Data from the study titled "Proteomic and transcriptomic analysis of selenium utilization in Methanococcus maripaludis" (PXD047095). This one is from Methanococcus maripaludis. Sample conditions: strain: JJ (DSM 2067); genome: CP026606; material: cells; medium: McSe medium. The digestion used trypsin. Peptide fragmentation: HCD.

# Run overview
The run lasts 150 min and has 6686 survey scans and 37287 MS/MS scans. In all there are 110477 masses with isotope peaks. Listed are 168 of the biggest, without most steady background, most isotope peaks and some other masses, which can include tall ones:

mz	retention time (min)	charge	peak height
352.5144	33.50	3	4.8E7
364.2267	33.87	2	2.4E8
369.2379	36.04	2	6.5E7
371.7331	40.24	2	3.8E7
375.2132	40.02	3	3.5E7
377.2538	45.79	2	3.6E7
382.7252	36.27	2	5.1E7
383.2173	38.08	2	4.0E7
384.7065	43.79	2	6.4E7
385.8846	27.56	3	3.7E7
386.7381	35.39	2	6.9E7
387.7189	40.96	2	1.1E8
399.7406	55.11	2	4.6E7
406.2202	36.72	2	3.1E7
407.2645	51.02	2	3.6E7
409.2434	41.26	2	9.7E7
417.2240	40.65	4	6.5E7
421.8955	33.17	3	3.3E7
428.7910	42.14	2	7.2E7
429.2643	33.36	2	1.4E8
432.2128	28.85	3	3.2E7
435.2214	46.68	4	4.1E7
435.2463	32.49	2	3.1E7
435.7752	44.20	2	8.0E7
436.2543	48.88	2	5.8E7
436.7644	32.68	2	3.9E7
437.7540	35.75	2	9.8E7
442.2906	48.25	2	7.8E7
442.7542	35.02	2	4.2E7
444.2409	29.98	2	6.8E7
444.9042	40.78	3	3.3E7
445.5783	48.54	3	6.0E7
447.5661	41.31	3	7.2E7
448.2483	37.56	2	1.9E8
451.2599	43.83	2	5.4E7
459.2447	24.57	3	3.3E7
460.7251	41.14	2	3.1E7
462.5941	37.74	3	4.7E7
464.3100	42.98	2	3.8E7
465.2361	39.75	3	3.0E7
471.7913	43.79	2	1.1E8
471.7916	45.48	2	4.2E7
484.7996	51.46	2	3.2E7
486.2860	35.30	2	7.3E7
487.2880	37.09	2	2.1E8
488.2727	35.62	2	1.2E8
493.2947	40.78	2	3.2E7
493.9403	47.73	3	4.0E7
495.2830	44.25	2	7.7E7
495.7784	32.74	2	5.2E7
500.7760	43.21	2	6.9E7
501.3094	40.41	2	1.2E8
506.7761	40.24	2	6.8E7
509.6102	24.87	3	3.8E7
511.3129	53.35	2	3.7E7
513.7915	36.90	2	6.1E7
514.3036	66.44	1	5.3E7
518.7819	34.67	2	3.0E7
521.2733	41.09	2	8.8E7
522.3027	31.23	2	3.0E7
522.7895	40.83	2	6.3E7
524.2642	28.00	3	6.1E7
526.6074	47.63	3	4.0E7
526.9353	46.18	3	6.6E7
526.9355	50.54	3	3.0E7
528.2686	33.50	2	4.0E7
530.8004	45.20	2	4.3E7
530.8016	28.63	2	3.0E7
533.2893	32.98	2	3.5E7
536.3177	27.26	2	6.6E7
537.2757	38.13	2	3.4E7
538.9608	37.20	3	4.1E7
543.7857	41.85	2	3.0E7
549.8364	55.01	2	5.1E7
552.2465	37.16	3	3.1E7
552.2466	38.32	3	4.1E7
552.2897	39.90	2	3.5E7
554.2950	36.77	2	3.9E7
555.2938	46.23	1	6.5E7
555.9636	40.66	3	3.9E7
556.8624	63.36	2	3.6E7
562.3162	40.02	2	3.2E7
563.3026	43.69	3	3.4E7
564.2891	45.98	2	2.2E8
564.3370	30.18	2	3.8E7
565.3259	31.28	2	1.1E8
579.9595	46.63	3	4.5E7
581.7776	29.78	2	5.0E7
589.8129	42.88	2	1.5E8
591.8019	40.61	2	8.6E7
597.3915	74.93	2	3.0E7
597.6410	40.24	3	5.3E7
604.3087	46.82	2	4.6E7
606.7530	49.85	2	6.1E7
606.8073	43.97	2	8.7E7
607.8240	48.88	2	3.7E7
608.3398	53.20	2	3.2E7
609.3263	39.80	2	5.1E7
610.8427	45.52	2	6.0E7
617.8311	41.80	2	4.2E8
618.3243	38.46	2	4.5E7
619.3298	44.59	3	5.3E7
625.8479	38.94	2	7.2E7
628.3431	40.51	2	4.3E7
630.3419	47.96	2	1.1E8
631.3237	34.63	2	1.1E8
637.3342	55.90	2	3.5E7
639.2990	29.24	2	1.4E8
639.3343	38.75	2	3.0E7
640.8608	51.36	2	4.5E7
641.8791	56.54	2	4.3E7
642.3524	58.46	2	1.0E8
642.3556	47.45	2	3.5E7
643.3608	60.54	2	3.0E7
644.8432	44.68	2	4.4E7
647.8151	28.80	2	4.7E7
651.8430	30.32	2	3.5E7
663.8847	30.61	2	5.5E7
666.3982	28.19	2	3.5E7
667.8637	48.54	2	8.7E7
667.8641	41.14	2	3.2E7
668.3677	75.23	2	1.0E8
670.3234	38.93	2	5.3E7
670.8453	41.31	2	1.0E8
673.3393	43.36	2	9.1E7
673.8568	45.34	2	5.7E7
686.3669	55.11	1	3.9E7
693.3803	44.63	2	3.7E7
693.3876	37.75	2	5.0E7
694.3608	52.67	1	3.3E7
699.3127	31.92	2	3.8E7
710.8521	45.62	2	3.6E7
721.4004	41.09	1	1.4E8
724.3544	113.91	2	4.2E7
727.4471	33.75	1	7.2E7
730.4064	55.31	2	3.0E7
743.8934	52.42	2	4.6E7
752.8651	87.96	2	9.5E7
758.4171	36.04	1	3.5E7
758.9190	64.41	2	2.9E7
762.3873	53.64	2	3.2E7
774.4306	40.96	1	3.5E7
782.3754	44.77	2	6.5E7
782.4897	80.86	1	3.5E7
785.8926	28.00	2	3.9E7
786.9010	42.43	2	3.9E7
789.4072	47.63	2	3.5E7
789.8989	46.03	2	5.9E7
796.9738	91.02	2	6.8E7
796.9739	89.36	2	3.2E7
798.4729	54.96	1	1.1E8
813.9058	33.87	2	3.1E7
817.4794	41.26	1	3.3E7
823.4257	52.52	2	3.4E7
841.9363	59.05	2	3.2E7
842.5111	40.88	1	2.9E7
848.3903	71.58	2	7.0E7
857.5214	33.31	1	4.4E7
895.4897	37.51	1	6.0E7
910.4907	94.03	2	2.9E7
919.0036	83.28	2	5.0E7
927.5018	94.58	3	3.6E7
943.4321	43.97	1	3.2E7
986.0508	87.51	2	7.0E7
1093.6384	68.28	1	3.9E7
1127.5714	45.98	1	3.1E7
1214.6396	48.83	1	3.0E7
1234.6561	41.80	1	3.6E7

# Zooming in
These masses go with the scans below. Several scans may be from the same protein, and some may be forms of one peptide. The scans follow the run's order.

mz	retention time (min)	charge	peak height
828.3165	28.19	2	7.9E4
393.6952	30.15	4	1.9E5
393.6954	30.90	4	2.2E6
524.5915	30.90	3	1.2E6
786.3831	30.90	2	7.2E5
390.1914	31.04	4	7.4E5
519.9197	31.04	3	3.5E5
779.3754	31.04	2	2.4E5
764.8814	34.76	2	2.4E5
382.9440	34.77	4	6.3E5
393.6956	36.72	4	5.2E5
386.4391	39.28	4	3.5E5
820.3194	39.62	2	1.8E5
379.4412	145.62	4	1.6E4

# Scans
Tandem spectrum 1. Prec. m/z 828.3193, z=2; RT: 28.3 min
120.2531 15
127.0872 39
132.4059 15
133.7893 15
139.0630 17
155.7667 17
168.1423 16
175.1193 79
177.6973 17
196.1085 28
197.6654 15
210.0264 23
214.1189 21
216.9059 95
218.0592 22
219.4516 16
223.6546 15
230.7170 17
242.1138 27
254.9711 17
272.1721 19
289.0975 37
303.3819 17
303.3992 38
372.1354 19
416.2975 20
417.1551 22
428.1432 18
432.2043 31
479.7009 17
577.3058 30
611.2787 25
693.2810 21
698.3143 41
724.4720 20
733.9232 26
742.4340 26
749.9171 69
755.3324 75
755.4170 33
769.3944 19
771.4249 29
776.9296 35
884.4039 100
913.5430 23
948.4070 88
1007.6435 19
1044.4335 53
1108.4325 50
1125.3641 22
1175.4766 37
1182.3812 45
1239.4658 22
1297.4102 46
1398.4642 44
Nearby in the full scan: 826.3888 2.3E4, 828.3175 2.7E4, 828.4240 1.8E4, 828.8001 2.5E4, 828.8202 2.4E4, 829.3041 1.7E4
Possible identities:
  AGC[Carbamidomethyl]GAMC[Carbamidomethyl]PSANM[Oxidation]PC[Carbamidomethyl]R | confident
Labelled peaks:
ion	m/z
y1	175.1193
b3	289.0975
b5	417.1551
y3	432.2043
y5	693.2810
y8-CH4SO	884.4039
y8	948.4070
y9-CH4SO	1044.4335
y9	1108.4325
y10-CH4SO	1175.4766
y10	1239.4658

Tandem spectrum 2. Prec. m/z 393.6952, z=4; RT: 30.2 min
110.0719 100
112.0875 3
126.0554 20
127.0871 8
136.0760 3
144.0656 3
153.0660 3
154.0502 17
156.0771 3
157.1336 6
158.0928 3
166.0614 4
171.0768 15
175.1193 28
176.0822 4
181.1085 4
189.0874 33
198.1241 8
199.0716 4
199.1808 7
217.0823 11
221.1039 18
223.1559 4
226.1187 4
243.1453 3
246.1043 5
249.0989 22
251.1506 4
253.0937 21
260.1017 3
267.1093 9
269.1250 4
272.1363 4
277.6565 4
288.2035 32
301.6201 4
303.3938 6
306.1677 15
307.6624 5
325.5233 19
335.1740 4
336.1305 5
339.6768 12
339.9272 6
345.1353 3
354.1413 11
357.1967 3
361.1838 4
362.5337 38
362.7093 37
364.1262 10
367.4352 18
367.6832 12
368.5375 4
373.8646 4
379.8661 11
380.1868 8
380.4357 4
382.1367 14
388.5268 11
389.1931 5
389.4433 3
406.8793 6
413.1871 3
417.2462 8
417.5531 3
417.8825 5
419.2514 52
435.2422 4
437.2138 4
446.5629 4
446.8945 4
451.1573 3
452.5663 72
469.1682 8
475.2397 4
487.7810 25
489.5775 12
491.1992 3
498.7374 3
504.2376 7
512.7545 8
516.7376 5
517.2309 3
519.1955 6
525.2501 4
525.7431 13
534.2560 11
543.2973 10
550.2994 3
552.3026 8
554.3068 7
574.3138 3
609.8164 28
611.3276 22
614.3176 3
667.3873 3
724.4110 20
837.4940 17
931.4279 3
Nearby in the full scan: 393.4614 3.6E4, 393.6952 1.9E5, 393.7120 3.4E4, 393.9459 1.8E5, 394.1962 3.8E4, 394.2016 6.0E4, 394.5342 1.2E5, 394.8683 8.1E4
Possible identities:
  SEHDEHLIH[Carbamidomethyl]EIR | likely
Labelled peaks:
ion	m/z
immonium H	110.0719
immonium R-NH3	112.0875
y1-NH3	158.0928
y1	175.1193
a2	189.0874
b2-H2O	199.0716
b2	217.0823
int(HL-CO)	223.1559
int(EH-H2O)	249.0989
int(HL)	251.1506
int(HD)	253.0937
int(EH)	267.1093
y2	288.2035
y4²⁺	306.1677
y7³⁺	325.5233
b3-H2O	336.1305
y10⁴⁺	339.6768
y10⁴⁺+i	339.9272
b3	354.1413
y5²⁺	362.7093
int(EHD-H2O)	364.1262
y8³⁺	368.5375
int(EHD)	382.1367
precursor-H2O⁴⁺	389.1931
precursor-H2O⁴⁺+i	389.4433
y9³⁺	406.8793
y3	417.2462
y6²⁺	419.2514
int(IH[Carbamidomethyl]E)	437.2138
b4-H2O	451.1573
y10³⁺	452.5663
b4	469.1682
y7²⁺	487.7810
int(HDEH)	519.1955
y8-H2O²⁺	543.2973
int(LIH[Carbamidomethyl]E)	550.2994
y8²⁺	552.3026
y9²⁺	609.8164
y4	611.3276
y5	724.4110
y6	837.4940

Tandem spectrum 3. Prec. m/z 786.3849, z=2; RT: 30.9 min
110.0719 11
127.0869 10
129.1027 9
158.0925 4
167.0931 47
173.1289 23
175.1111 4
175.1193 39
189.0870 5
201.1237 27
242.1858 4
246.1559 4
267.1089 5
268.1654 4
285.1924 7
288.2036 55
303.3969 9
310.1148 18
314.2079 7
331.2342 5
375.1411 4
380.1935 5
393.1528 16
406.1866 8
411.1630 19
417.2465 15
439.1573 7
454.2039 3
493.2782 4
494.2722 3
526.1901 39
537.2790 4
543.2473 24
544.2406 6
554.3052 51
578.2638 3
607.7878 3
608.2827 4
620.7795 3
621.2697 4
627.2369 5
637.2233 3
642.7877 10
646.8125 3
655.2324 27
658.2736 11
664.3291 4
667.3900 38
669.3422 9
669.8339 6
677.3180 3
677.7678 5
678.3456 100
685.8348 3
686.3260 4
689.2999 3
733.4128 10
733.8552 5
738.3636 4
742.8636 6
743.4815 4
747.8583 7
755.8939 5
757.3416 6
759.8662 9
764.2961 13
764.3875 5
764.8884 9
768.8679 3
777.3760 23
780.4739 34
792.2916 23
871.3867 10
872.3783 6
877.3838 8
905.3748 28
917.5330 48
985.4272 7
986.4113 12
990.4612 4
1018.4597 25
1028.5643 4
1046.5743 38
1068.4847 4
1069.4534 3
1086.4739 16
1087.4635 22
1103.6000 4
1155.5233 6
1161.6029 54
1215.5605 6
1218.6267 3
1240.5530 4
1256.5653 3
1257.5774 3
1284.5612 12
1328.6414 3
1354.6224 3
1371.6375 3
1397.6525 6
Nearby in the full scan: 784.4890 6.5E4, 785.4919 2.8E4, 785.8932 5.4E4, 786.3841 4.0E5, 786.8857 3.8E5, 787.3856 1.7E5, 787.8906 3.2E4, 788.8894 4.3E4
Possible identities:
  SEH[Carbamidomethyl]DEHLIHEIR | likely
Labelled peaks:
ion	m/z
immonium H	110.0719
y1-NH3	158.0925
y1	175.1193
a2	189.0870
int(EH)	267.1089
y2	288.2036
int(H[Carbamidomethyl]D)	310.1148
int(EHL)	380.1935
b3-H2O	393.1528
b3	411.1630
y3	417.2465
int(EH[Carbamidomethyl]D)	439.1573
int(EHLI)	493.2782
b4	526.1901
y4-NH3	537.2790
y4	554.3052
b9²⁺	578.2638
a5	627.2369
b5-H2O	637.2233
b10²⁺	642.7877
b5	655.2324
y5	667.3900
y10-H2O²⁺	669.3422
y10-NH3²⁺	669.8339
y10²⁺	678.3456
y11-H2O²⁺	733.8552
y11²⁺	742.8636
a6	764.2961
precursor-H2O²⁺	777.3760
y6	780.4739
b6	792.2916
a7	877.3838
b7	905.3748
y7	917.5330
a8	990.4612
b8	1018.4597
y8-H2O	1028.5643
y8	1046.5743
b9	1155.5233
y9	1161.6029
a10	1256.5653
a10+i	1257.5774
b10	1284.5612
b11	1397.6525

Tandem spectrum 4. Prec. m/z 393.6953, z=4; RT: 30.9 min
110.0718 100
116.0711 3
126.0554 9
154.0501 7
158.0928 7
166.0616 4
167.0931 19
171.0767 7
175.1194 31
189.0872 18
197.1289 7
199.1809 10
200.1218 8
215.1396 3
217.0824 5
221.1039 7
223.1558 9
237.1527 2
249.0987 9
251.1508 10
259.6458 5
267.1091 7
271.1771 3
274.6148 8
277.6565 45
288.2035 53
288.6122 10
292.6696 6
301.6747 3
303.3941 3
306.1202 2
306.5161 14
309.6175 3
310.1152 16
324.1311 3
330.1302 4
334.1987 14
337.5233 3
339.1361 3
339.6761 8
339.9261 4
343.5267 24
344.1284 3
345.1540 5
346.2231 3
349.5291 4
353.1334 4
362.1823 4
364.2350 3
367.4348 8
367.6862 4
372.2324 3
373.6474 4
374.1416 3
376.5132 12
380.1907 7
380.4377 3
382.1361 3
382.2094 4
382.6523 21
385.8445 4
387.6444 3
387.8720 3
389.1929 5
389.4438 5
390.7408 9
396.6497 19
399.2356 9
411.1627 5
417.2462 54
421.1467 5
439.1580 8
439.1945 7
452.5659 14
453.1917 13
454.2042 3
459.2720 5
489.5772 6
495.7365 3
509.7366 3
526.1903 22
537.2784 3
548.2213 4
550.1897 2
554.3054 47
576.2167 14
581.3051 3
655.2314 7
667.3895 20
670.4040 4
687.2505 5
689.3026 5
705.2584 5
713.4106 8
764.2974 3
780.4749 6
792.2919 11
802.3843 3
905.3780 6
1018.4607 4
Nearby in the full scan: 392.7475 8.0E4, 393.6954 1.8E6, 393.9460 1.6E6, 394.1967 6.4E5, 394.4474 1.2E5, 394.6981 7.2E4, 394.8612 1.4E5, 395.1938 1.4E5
Possible identities:
  SEH[Carbamidomethyl]DEHLIHEIR | possible
  [Carbamidomethyl]-SEHDEHLIHEIR | unlikely
  SE[Carbamidomethyl]HDEHLIHEIR | unlikely
Labelled peaks under the best match:
ion	m/z
immonium H	110.0718
y1-NH3	158.0928
y1	175.1194
a2	189.0872
y3-H2O²⁺	200.1218
b2	217.0824
int(HL-CO)	223.1558
int(EH-H2O)	249.0987
int(HL)	251.1508
int(EH)	267.1091
y2-NH3	271.1771
y4²⁺	277.6565
y2	288.2035
int(EH[Carbamidomethyl]-H2O)	306.1202
y7³⁺	306.5161
int(H[Carbamidomethyl]D)	310.1152
int(EH[Carbamidomethyl])	324.1311
y5²⁺	334.1987
y10⁴⁺	339.6761
y10⁴⁺+i	339.9261
y8³⁺	349.5291
int(EHL-H2O)	362.1823
int(HLI)	364.2350
int(EHL)	380.1907
int(DEH)	382.1361
b9³⁺	385.8445
b6-H2O²⁺	387.6444
y9³⁺	387.8720
precursor-H2O⁴⁺	389.1929
precursor-H2O⁴⁺+i	389.4438
y6²⁺	390.7408
b6²⁺	396.6497
y3-H2O	399.2356
b3	411.1627
y3	417.2462
int(EH[Carbamidomethyl]D-H2O)	421.1467
int(EH[Carbamidomethyl]D)	439.1580
y10³⁺	452.5659
b7²⁺	453.1917
y7²⁺	459.2720
b8²⁺	509.7366
b4	526.1903
y4-NH3	537.2784
y4	554.3054
int(H[Carbamidomethyl]DEH)	576.2167
y9²⁺	581.3051
b5	655.2314
y5	667.3895
a6	764.2974
y6	780.4749
b6	792.2919
b7	905.3780
b8	1018.4607

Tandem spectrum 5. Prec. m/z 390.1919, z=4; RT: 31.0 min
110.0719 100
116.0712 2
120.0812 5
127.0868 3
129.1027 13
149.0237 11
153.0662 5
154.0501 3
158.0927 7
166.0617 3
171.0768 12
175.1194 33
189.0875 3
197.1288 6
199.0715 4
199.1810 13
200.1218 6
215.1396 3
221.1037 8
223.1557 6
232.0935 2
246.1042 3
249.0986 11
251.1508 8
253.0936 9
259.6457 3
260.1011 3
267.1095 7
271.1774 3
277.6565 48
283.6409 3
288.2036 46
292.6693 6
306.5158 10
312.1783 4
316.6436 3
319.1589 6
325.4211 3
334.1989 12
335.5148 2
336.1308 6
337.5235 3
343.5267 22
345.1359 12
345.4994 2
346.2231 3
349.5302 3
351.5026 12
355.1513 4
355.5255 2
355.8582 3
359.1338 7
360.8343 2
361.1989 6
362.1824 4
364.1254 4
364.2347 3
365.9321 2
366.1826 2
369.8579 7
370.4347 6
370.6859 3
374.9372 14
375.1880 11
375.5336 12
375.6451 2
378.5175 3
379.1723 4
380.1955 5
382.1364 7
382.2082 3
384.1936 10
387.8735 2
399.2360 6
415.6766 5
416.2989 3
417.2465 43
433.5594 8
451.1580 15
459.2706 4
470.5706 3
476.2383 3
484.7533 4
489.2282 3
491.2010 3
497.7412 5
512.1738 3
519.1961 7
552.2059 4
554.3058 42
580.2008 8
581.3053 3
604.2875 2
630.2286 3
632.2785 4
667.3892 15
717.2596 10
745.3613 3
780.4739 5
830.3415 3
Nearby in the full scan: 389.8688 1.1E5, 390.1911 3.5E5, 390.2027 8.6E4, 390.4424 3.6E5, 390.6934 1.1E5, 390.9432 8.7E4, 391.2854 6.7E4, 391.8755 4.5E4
Possible identities:
  [Carbamyl]-SEHDEHLIHEIR | likely
Labelled peaks:
ion	m/z
immonium H	110.0719
y1-NH3	158.0927
y1	175.1194
y3-H2O²⁺	200.1218
int(HL-CO)	223.1557
a2	232.0935
int(EH-H2O)	249.0986
int(HL)	251.1508
int(HD)	253.0936
int(EH)	267.1095
y2-NH3	271.1774
y4²⁺	277.6565
y2	288.2036
y7³⁺	306.5158
y10⁴⁺	325.4211
y5²⁺	334.1989
y8³⁺	349.5302
int(EHL-H2O)	362.1824
int(EHD-H2O)	364.1254
int(HLI)	364.2347
int(EHL)	380.1955
int(EHD)	382.1364
y9³⁺	387.8735
y3-H2O	399.2360
y3	417.2465
y10³⁺	433.5594
y7²⁺	459.2706
b4	512.1738
int(HDEH)	519.1961
y4	554.3058
y9²⁺	581.3053
y5	667.3892
y6	780.4739

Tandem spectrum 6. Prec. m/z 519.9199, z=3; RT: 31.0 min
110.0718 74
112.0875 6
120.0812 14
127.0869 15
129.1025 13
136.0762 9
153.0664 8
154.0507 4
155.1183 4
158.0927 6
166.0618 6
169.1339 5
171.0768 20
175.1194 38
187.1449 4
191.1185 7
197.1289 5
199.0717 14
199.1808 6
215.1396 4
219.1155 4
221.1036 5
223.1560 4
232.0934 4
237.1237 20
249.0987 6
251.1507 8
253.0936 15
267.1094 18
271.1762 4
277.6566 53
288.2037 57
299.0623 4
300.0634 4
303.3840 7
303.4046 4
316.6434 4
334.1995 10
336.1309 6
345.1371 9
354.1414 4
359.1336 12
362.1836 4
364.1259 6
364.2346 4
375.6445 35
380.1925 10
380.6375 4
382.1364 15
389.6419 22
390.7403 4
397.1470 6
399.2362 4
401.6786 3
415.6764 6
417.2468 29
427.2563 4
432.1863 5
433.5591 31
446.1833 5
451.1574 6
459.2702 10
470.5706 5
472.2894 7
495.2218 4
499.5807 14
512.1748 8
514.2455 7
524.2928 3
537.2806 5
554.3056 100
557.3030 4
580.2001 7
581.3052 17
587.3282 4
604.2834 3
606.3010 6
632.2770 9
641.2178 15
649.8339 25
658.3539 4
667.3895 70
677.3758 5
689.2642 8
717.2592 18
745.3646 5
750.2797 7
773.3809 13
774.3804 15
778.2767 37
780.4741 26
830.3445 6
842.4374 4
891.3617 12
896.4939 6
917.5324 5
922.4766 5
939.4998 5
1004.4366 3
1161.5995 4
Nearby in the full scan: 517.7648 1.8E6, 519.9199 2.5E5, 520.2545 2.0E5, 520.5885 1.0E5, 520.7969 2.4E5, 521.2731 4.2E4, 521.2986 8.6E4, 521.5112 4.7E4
Possible identities:
  [Carbamyl]-SEHDEHLIHEIR | probable
Labelled peaks:
ion	m/z
immonium H	110.0718
immonium R-NH3	112.0875
y1-NH3	158.0927
y1	175.1194
int(HL-CO)	223.1560
a2	232.0934
int(EH-H2O)	249.0987
int(HL)	251.1507
int(HD)	253.0936
int(EH)	267.1094
y2-NH3	271.1762
y4²⁺	277.6566
y2	288.2037
y5²⁺	334.1995
int(EHL-H2O)	362.1836
int(EHD-H2O)	364.1259
int(HLI)	364.2346
int(EHL)	380.1925
b6-H2O²⁺	380.6375
int(EHD)	382.1364
b6²⁺	389.6419
y6²⁺	390.7403
b3	397.1470
y3-H2O	399.2362
y3	417.2468
y10³⁺	433.5591
b7²⁺	446.1833
y7²⁺	459.2702
int(DEHL)	495.2218
b4	512.1748
precursor-NH3³⁺	514.2455
y4-NH3	537.2806
y4	554.3056
y9²⁺	581.3052
b5	641.2178
y10²⁺	649.8339
y5	667.3895
a6	750.2797
b6	778.2767
y6	780.4741
b7	891.3617
y7	917.5324
b8	1004.4366
y9	1161.5995

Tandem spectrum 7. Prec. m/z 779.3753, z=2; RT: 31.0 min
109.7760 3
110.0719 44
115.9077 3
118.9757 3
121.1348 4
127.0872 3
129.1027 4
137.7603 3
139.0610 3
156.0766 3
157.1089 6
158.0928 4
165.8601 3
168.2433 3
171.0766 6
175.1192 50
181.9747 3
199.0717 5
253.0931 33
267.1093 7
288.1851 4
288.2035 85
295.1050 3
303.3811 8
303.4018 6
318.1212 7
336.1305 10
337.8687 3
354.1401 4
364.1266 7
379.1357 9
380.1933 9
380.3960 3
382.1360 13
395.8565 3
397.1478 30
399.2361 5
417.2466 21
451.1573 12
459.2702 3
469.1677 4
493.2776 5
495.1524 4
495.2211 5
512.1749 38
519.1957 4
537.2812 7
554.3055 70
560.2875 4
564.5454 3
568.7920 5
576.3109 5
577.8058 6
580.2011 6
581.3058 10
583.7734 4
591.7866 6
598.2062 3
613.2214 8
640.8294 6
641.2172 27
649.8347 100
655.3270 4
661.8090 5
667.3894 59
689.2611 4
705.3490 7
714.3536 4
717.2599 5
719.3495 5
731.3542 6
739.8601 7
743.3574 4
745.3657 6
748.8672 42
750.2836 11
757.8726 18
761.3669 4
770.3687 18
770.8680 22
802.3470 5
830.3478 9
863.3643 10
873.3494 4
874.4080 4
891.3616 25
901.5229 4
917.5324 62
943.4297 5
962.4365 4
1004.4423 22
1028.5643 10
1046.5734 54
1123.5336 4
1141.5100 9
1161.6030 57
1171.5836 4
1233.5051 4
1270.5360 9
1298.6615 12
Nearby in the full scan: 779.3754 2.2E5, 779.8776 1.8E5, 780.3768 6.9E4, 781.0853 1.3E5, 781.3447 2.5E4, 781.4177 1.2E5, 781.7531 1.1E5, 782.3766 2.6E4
Same neutral mass as scan 6, at another charge and at about the same time. Recurring here: that scan's y3, y4, y5, y7, y7²⁺, y9, y9²⁺ and y10²⁺.
Possible identities:
  [Carbamyl]-SEHDEHLIHEIR | probable
Labelled peaks:
ion	m/z
immonium H	110.0719
y1-H2O	157.1089
y1-NH3	158.0928
y1	175.1192
int(HD)	253.0931
int(EH)	267.1093
y2	288.2035
int(EHD-H2O)	364.1266
b3-H2O	379.1357
int(EHL)	380.1933
int(EHD)	382.1360
b3	397.1478
y3-H2O	399.2361
y3	417.2466
y7²⁺	459.2702
int(EHLI)	493.2776
int(DEHL)	495.2211
b4	512.1749
int(HDEH)	519.1957
y4-NH3	537.2812
y4	554.3055
y9²⁺	581.3058
a5	613.2214
y10-H2O²⁺	640.8294
b5	641.2172
y10²⁺	649.8347
y5	667.3894
y11-H2O²⁺	705.3490
y11²⁺	714.3536
precursor-H2O²⁺	770.3687
precursor-NH3²⁺	770.8680
a7	863.3643
b7-H2O	873.3494
b7	891.3616
y7	917.5324
b8	1004.4423
y8-H2O	1028.5643
y8	1046.5734
b9	1141.5100
y9	1161.6030
b10	1270.5360
y10	1298.6615

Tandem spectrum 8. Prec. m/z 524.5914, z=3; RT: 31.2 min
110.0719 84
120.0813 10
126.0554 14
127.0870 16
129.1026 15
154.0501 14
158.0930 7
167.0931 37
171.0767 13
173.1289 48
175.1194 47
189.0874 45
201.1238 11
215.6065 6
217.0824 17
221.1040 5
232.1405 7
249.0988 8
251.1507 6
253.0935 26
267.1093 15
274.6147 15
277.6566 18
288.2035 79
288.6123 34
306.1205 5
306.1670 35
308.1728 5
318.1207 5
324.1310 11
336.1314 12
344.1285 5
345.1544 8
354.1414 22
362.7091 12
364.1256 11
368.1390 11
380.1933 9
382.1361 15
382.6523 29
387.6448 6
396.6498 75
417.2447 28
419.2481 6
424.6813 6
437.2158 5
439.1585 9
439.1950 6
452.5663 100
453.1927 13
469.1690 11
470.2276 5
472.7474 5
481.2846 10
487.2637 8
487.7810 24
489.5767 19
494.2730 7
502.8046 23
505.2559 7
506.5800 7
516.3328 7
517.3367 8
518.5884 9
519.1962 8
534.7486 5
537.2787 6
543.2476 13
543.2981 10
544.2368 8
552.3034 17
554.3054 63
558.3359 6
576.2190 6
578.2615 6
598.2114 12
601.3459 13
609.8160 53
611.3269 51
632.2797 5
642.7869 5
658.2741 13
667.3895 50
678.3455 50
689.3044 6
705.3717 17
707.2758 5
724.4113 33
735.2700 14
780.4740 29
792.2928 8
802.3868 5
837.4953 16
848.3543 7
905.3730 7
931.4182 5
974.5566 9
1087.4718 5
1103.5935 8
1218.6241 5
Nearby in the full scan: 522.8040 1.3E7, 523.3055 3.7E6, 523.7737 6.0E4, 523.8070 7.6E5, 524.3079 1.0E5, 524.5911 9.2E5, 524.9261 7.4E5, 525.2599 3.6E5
Possible identities: no peptide assigned

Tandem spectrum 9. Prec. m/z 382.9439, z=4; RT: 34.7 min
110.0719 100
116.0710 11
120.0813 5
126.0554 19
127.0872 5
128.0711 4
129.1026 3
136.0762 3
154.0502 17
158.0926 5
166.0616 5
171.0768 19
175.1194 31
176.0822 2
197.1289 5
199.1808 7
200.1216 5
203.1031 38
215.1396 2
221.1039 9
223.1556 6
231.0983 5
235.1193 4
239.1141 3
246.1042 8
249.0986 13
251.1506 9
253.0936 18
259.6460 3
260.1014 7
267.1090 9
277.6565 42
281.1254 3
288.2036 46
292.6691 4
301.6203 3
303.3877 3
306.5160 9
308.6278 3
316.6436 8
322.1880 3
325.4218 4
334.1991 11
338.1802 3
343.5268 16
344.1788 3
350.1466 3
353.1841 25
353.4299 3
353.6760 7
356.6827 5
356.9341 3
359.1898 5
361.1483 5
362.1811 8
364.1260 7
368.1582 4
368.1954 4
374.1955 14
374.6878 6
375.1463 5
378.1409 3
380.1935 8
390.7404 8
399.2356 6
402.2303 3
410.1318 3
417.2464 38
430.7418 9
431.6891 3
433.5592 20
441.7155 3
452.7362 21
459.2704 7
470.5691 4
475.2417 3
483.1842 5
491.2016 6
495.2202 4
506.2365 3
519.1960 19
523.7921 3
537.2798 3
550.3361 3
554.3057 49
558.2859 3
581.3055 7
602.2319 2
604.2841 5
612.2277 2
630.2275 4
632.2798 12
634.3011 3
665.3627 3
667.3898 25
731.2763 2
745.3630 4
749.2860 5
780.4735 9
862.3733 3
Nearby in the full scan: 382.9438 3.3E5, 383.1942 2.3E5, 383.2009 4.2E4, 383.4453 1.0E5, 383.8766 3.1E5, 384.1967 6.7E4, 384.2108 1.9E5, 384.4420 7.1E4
Against scan 7, the neutral mass is about 28.99 Da lighter. The peaks in common include that scan's y1, y2, y3, y4, y5, y7²⁺ and y9²⁺. Shifted by that mass: that scan's b3 to 368.1582, b4 to 483.1842, b5 to 612.2277, b7 to 862.3733.
Possible identities:
  SE[Methyl]HDEHLIHEIR | probable
Labelled peaks:
ion	m/z
immonium H	110.0719
y1-NH3	158.0926
y1	175.1194
y3-H2O²⁺	200.1216
a2	203.1031
int(HL-CO)	223.1556
b2	231.0983
int(EH-CO)	239.1141
int(EH-H2O)	249.0986
int(HL)	251.1506
int(HD)	253.0936
int(EH)	267.1090
y4²⁺	277.6565
int(E[Methyl]H)	281.1254
y2	288.2036
y7³⁺	306.5160
y10⁴⁺	325.4218
y5²⁺	334.1991
b3-H2O	350.1466
int(EHL-H2O)	362.1811
b3	368.1582
b6²⁺	375.1463
int(EHL)	380.1935
y6²⁺	390.7404
y3-H2O	399.2356
y3	417.2464
b7²⁺	431.6891
y10³⁺	433.5592
y7²⁺	459.2704
b4	483.1842
int(DEHL)	495.2202
int(HDEH)	519.1960
y8²⁺	523.7921
y4-NH3	537.2798
y4	554.3057
y9²⁺	581.3055
b5	612.2277
y5	667.3898
b6-H2O	731.2763
b6	749.2860
y6	780.4735
b7	862.3733

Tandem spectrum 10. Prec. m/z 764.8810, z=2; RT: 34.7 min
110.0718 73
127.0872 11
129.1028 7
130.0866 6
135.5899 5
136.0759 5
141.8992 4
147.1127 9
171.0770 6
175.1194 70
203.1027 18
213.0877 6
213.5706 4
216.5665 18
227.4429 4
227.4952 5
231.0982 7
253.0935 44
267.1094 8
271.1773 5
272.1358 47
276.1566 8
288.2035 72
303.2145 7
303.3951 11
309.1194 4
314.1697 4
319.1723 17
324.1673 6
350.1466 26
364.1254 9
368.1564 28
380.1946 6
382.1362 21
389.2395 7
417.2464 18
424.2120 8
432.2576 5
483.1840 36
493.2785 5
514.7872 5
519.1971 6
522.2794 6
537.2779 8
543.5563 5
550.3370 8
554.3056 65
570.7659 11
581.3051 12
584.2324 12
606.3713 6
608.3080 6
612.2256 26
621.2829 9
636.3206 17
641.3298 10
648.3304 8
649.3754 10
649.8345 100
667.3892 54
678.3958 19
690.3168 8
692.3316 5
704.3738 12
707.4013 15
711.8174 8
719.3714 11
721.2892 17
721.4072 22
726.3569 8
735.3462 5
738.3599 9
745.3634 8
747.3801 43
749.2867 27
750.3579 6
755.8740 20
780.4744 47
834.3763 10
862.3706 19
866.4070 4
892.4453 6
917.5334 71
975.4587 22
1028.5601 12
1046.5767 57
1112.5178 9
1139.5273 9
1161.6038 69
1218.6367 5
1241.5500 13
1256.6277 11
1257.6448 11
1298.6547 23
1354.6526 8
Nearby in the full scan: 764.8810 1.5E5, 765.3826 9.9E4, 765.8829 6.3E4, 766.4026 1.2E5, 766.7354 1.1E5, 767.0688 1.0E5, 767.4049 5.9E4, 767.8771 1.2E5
Same neutral mass as scan 9, in a different charge state and at about the same time. The peaks in common include scan 9's b7, y1, y2, y3, y4, y5, y6 and y9²⁺.
Possible identities:
  SE[Methyl]HDEHLIHEIR | probable
Labelled peaks:
ion	m/z
immonium H	110.0718
y1	175.1194
a2	203.1027
b2-H2O	213.0877
b2	231.0982
int(HD)	253.0935
int(EH)	267.1094
y2-NH3	271.1773
y2	288.2035
b3-H2O	350.1466
int(HDE-H2O)	364.1254
b3	368.1564
int(EHL)	380.1946
int(HDE)	382.1362
y3	417.2464
b4	483.1840
int(EHLI)	493.2785
y8-H2O²⁺	514.7872
int(HDEH)	519.1971
y4-NH3	537.2779
y4	554.3056
y9²⁺	581.3051
a5	584.2324
b5	612.2256
b10²⁺	621.2829
y5-H2O	649.3754
y10²⁺	649.8345
y5	667.3892
a6	721.2892
b6	749.2867
precursor-H2O²⁺	755.8740
y6	780.4744
a7	834.3763
b7	862.3706
y7	917.5334
b8	975.4587
y8-H2O	1028.5601
y8	1046.5767
b9	1112.5178
y9	1161.6038
b10	1241.5500
y10	1298.6547
b11	1354.6526

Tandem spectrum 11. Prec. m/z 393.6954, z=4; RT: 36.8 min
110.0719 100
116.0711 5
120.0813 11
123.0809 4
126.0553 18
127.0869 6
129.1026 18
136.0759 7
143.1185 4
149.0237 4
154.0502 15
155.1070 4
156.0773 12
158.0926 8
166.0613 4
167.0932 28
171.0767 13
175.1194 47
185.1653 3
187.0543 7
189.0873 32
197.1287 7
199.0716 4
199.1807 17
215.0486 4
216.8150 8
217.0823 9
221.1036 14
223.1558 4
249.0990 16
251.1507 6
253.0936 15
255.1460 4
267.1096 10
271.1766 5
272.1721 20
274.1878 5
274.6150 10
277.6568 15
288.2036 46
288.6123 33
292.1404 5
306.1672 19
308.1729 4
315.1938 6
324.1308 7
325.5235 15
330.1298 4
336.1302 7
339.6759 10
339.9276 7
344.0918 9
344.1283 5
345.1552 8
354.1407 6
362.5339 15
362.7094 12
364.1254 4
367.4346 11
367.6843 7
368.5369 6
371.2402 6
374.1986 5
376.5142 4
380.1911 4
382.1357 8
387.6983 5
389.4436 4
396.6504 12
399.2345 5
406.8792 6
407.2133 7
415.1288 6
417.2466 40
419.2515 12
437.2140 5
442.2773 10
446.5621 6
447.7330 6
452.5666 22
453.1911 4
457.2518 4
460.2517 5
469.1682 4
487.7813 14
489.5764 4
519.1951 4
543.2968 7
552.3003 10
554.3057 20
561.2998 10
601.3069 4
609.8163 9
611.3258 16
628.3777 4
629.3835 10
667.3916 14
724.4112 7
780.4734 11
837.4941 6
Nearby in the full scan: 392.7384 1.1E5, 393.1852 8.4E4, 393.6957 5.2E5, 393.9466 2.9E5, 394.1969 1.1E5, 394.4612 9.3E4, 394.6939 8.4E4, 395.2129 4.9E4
Possible identities:
  SEHDEHLIH[Carbamidomethyl]EIR | possible
  SEHDEH[Carbamidomethyl]LIHEIR | unlikely
Labelled peaks under the best match:
ion	m/z
immonium H	110.0719
y1-NH3	158.0926
y1	175.1194
a2	189.0873
b2-H2O	199.0716
b2	217.0823
int(HL-CO)	223.1558
int(EH-H2O)	249.0990
int(HL)	251.1507
int(HD)	253.0936
int(EH)	267.1096
y2-NH3	271.1766
y2	288.2036
y4²⁺	306.1672
int(IH[Carbamidomethyl])	308.1729
int(H[Carbamidomethyl]E)	324.1308
y7³⁺	325.5235
b3-H2O	336.1302
y10⁴⁺	339.6759
y10⁴⁺+i	339.9276
b3	354.1407
y5²⁺	362.7094
int(EHD-H2O)	364.1254
y8³⁺	368.5369
int(EHL)	380.1911
int(EHD)	382.1357
y3-H2O	399.2345
y9³⁺	406.8792
y9³⁺+i	407.2133
y3	417.2466
y6²⁺	419.2515
int(IH[Carbamidomethyl]E)	437.2140
y10³⁺	452.5666
b4	469.1682
y7²⁺	487.7813
int(HDEH)	519.1951
y8-H2O²⁺	543.2968
y8²⁺	552.3003
y9-NH3²⁺	601.3069
y9²⁺	609.8163
y4	611.3258
y5	724.4112
y6	837.4941

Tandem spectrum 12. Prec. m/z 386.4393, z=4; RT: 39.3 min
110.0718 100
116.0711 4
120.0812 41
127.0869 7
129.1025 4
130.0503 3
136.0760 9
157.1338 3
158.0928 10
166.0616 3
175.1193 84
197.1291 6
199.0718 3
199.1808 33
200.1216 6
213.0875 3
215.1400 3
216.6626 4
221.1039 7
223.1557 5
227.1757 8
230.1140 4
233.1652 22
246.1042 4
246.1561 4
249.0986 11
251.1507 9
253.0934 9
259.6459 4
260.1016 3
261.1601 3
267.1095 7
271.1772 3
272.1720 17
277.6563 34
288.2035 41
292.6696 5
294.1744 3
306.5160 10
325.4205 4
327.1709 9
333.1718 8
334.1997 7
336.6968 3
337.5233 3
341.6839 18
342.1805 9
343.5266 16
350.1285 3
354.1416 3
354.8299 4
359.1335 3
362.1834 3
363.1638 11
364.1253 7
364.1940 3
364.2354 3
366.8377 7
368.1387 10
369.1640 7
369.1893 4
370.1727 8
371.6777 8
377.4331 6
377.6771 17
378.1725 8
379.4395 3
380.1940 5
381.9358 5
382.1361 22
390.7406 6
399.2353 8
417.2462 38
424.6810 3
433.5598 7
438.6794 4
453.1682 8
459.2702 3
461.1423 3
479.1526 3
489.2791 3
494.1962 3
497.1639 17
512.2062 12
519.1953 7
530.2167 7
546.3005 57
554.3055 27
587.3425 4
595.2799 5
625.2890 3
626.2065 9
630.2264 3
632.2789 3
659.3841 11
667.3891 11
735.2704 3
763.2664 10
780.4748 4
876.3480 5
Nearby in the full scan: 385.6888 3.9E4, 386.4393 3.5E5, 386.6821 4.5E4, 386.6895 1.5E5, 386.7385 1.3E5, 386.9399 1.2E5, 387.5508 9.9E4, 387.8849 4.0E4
Compared with scan 10, the neutral mass is about 13.98 Da heavier. The peaks in common include that scan's y1, y2, y3, y4, y5 and y6. Shifted by that mass: scan 10's b3 to 382.1361, b4 to 497.1639, b5 to 626.2065, b6 to 763.2664, b7 to 876.3480.
Possible identities:
  [Formyl]-SEHDEHLIHEIR | likely
  S[Formyl]EHDEHLIHEIR | unlikely
Labelled peaks under the best match:
ion	m/z
immonium H	110.0718
y1-NH3	158.0928
y1	175.1193
int(LI-CO)	199.1808
y3-H2O²⁺	200.1216
int(HL-CO)	223.1557
int(LI)	227.1757
int(EH-H2O)	249.0986
int(HL)	251.1507
int(HD)	253.0934
int(EH)	267.1095
y2-NH3	271.1772
y4²⁺	277.6563
y2	288.2035
y7³⁺	306.5160
y10⁴⁺	325.4205
y5²⁺	334.1997
a3	354.1416
int(EHL-H2O)	362.1834
b3-H2O	364.1253
int(HLI)	364.2354
int(EHL)	380.1940
precursor-H2O⁴⁺	381.9358
b3	382.1361
y6²⁺	390.7406
y3-H2O	399.2353
y3	417.2462
y10³⁺	433.5598
b7²⁺	438.6794
y7²⁺	459.2702
b4-H2O	479.1526
b4	497.1639
int(HDEH)	519.1953
y4	554.3055
b5	626.2065
y5	667.3891
a6	735.2704
b6	763.2664
y6	780.4748
b7	876.3480

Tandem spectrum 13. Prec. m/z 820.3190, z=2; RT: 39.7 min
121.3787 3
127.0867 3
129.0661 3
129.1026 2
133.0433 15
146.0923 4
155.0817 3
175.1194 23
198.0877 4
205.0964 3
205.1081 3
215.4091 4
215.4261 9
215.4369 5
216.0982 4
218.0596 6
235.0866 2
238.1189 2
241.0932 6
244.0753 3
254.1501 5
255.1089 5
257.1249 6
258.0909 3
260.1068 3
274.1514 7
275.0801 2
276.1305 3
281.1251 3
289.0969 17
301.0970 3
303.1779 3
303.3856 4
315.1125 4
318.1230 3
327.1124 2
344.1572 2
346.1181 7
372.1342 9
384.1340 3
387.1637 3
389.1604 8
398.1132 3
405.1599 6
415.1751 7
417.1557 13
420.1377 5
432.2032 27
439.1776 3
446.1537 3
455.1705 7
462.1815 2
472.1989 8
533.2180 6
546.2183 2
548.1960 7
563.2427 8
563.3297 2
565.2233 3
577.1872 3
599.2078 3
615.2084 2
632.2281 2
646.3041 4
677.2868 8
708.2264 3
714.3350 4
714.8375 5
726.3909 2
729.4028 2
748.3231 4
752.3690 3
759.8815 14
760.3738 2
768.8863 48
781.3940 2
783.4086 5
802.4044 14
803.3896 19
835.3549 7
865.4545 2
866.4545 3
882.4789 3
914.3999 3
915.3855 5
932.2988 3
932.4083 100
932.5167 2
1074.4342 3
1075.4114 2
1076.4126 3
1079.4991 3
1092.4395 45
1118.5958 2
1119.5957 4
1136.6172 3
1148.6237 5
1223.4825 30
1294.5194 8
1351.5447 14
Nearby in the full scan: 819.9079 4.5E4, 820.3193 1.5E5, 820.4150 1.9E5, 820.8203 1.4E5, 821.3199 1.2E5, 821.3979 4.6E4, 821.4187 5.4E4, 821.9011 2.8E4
Compared with scan 1, the neutral mass is about 16.00 Da lighter. The peaks in common include that scan's b3, b5, y1 and y3. Moved by the same mass: scan 1's y5 to 677.2868, y8 to 932.4083, y9 to 1092.4395, y10 to 1223.4825.
Possible identities:
  AGC[Carbamidomethyl]GAMC[Carbamidomethyl]PSANMPC[Carbamidomethyl]R | confident
Labelled peaks:
ion	m/z
b2	129.0661
immonium C(cam)	133.0433
y1	175.1194
int(GC[Carbamidomethyl])	218.0596
int(C[Carbamidomethyl]P)	258.0909
int(GAM)	260.1068
int(GC[Carbamidomethyl]G)	275.0801
b3	289.0969
y2-NH3	318.1230
b4	346.1181
a5	389.1604
y3-NH3	415.1751
b5	417.1557
int(C[Carbamidomethyl]GAM)	420.1377
y3	432.2032
y4-NH3	546.2183
b6	548.1960
y4	563.2427
y5	677.2868
b7	708.2264
y6	748.3231
y7	835.3549
y8-H2O	914.3999
y8-NH3	915.3855
y8	932.4083
y9-H2O	1074.4342
y9-NH3	1075.4114
y9-NH3+i	1076.4126
y9	1092.4395
y10	1223.4825
y11	1294.5194
y12	1351.5447

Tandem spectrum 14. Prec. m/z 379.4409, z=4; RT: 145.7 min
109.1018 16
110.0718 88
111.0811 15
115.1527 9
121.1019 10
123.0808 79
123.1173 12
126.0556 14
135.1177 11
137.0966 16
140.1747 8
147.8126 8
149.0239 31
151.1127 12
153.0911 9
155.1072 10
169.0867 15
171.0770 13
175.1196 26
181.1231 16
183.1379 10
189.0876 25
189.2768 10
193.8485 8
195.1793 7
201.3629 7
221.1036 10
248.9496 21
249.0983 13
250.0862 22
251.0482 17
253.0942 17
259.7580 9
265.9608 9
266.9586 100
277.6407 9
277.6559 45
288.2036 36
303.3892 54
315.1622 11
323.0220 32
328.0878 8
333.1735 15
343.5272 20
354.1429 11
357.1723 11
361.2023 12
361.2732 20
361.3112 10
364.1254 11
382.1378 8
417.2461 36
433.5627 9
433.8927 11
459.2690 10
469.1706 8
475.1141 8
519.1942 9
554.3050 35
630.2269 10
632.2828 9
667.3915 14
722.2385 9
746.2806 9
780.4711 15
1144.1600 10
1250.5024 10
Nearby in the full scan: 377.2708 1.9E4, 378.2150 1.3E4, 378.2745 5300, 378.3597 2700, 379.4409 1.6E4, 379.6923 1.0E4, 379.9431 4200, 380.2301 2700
Compared with scan 9, the neutral mass is about 14.01 Da lighter. The peaks in common include scan 9's y2, y3, y4, y4²⁺, y5, y6, y7²⁺ and y10³⁺. Moved by the same mass: scan 9's b3 to 354.1429, b4 to 469.1706.
Possible identities:
  SEHDEHLIHEIR | confident
Labelled peaks:
ion	m/z
immonium H	110.0718
y1	175.1196
a2	189.0876
y4²⁺	277.6559
y2	288.2036
b3	354.1429
int(EHD-H2O)	364.1254
int(EHD)	382.1378
y3	417.2461
y10³⁺	433.5627
y10³⁺+i	433.8927
y7²⁺	459.2690
b4	469.1706
int(HDEH)	519.1942
y4	554.3050
y5	667.3915
y6	780.4711

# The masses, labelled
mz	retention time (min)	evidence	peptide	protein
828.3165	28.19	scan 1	AGC[Carbamidomethyl]GAMC[Carbamidomethyl]PSANM[Oxidation]PC[Carbamidomethyl]R	vhuG
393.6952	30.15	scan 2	SEHDEHLIH[Carbamidomethyl]EIR (uncertain)	vhuG, if the peptide is right
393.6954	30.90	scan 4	SEH[Carbamidomethyl]DEHLIHEIR (only a guess)	vhuG, if the peptide is right
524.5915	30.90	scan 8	unknown	-
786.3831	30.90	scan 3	SEH[Carbamidomethyl]DEHLIHEIR (uncertain)	vhuG, if the peptide is right
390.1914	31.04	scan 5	[Carbamyl]-SEHDEHLIHEIR (uncertain)	vhuG, if the peptide is right
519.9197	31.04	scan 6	[Carbamyl]-SEHDEHLIHEIR	vhuG
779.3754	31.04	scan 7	[Carbamyl]-SEHDEHLIHEIR	vhuG
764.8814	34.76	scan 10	SE[Methyl]HDEHLIHEIR	vhuG
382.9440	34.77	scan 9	SE[Methyl]HDEHLIHEIR	vhuG
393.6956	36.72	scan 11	SEHDEHLIH[Carbamidomethyl]EIR (only a guess)	vhuG, if the peptide is right
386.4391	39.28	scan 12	[Formyl]-SEHDEHLIHEIR (uncertain)	vhuG, if the peptide is right
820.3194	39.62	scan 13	AGC[Carbamidomethyl]GAMC[Carbamidomethyl]PSANMPC[Carbamidomethyl]R	vhuG
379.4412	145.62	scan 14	SEHDEHLIHEIR	vhuG

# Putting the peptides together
- Scans 1, 6, 7, 9, 10, 13 and 14: 2 peptides of Coenzyme F420-reducing hydrogenase, gamma subunit (vhuG, A0A2L1CAY6). These scans cover residues 64-75 and 220-234 of its 288 residues. Scans 2, 3, 4, 5, 11 and 12 may belong here too.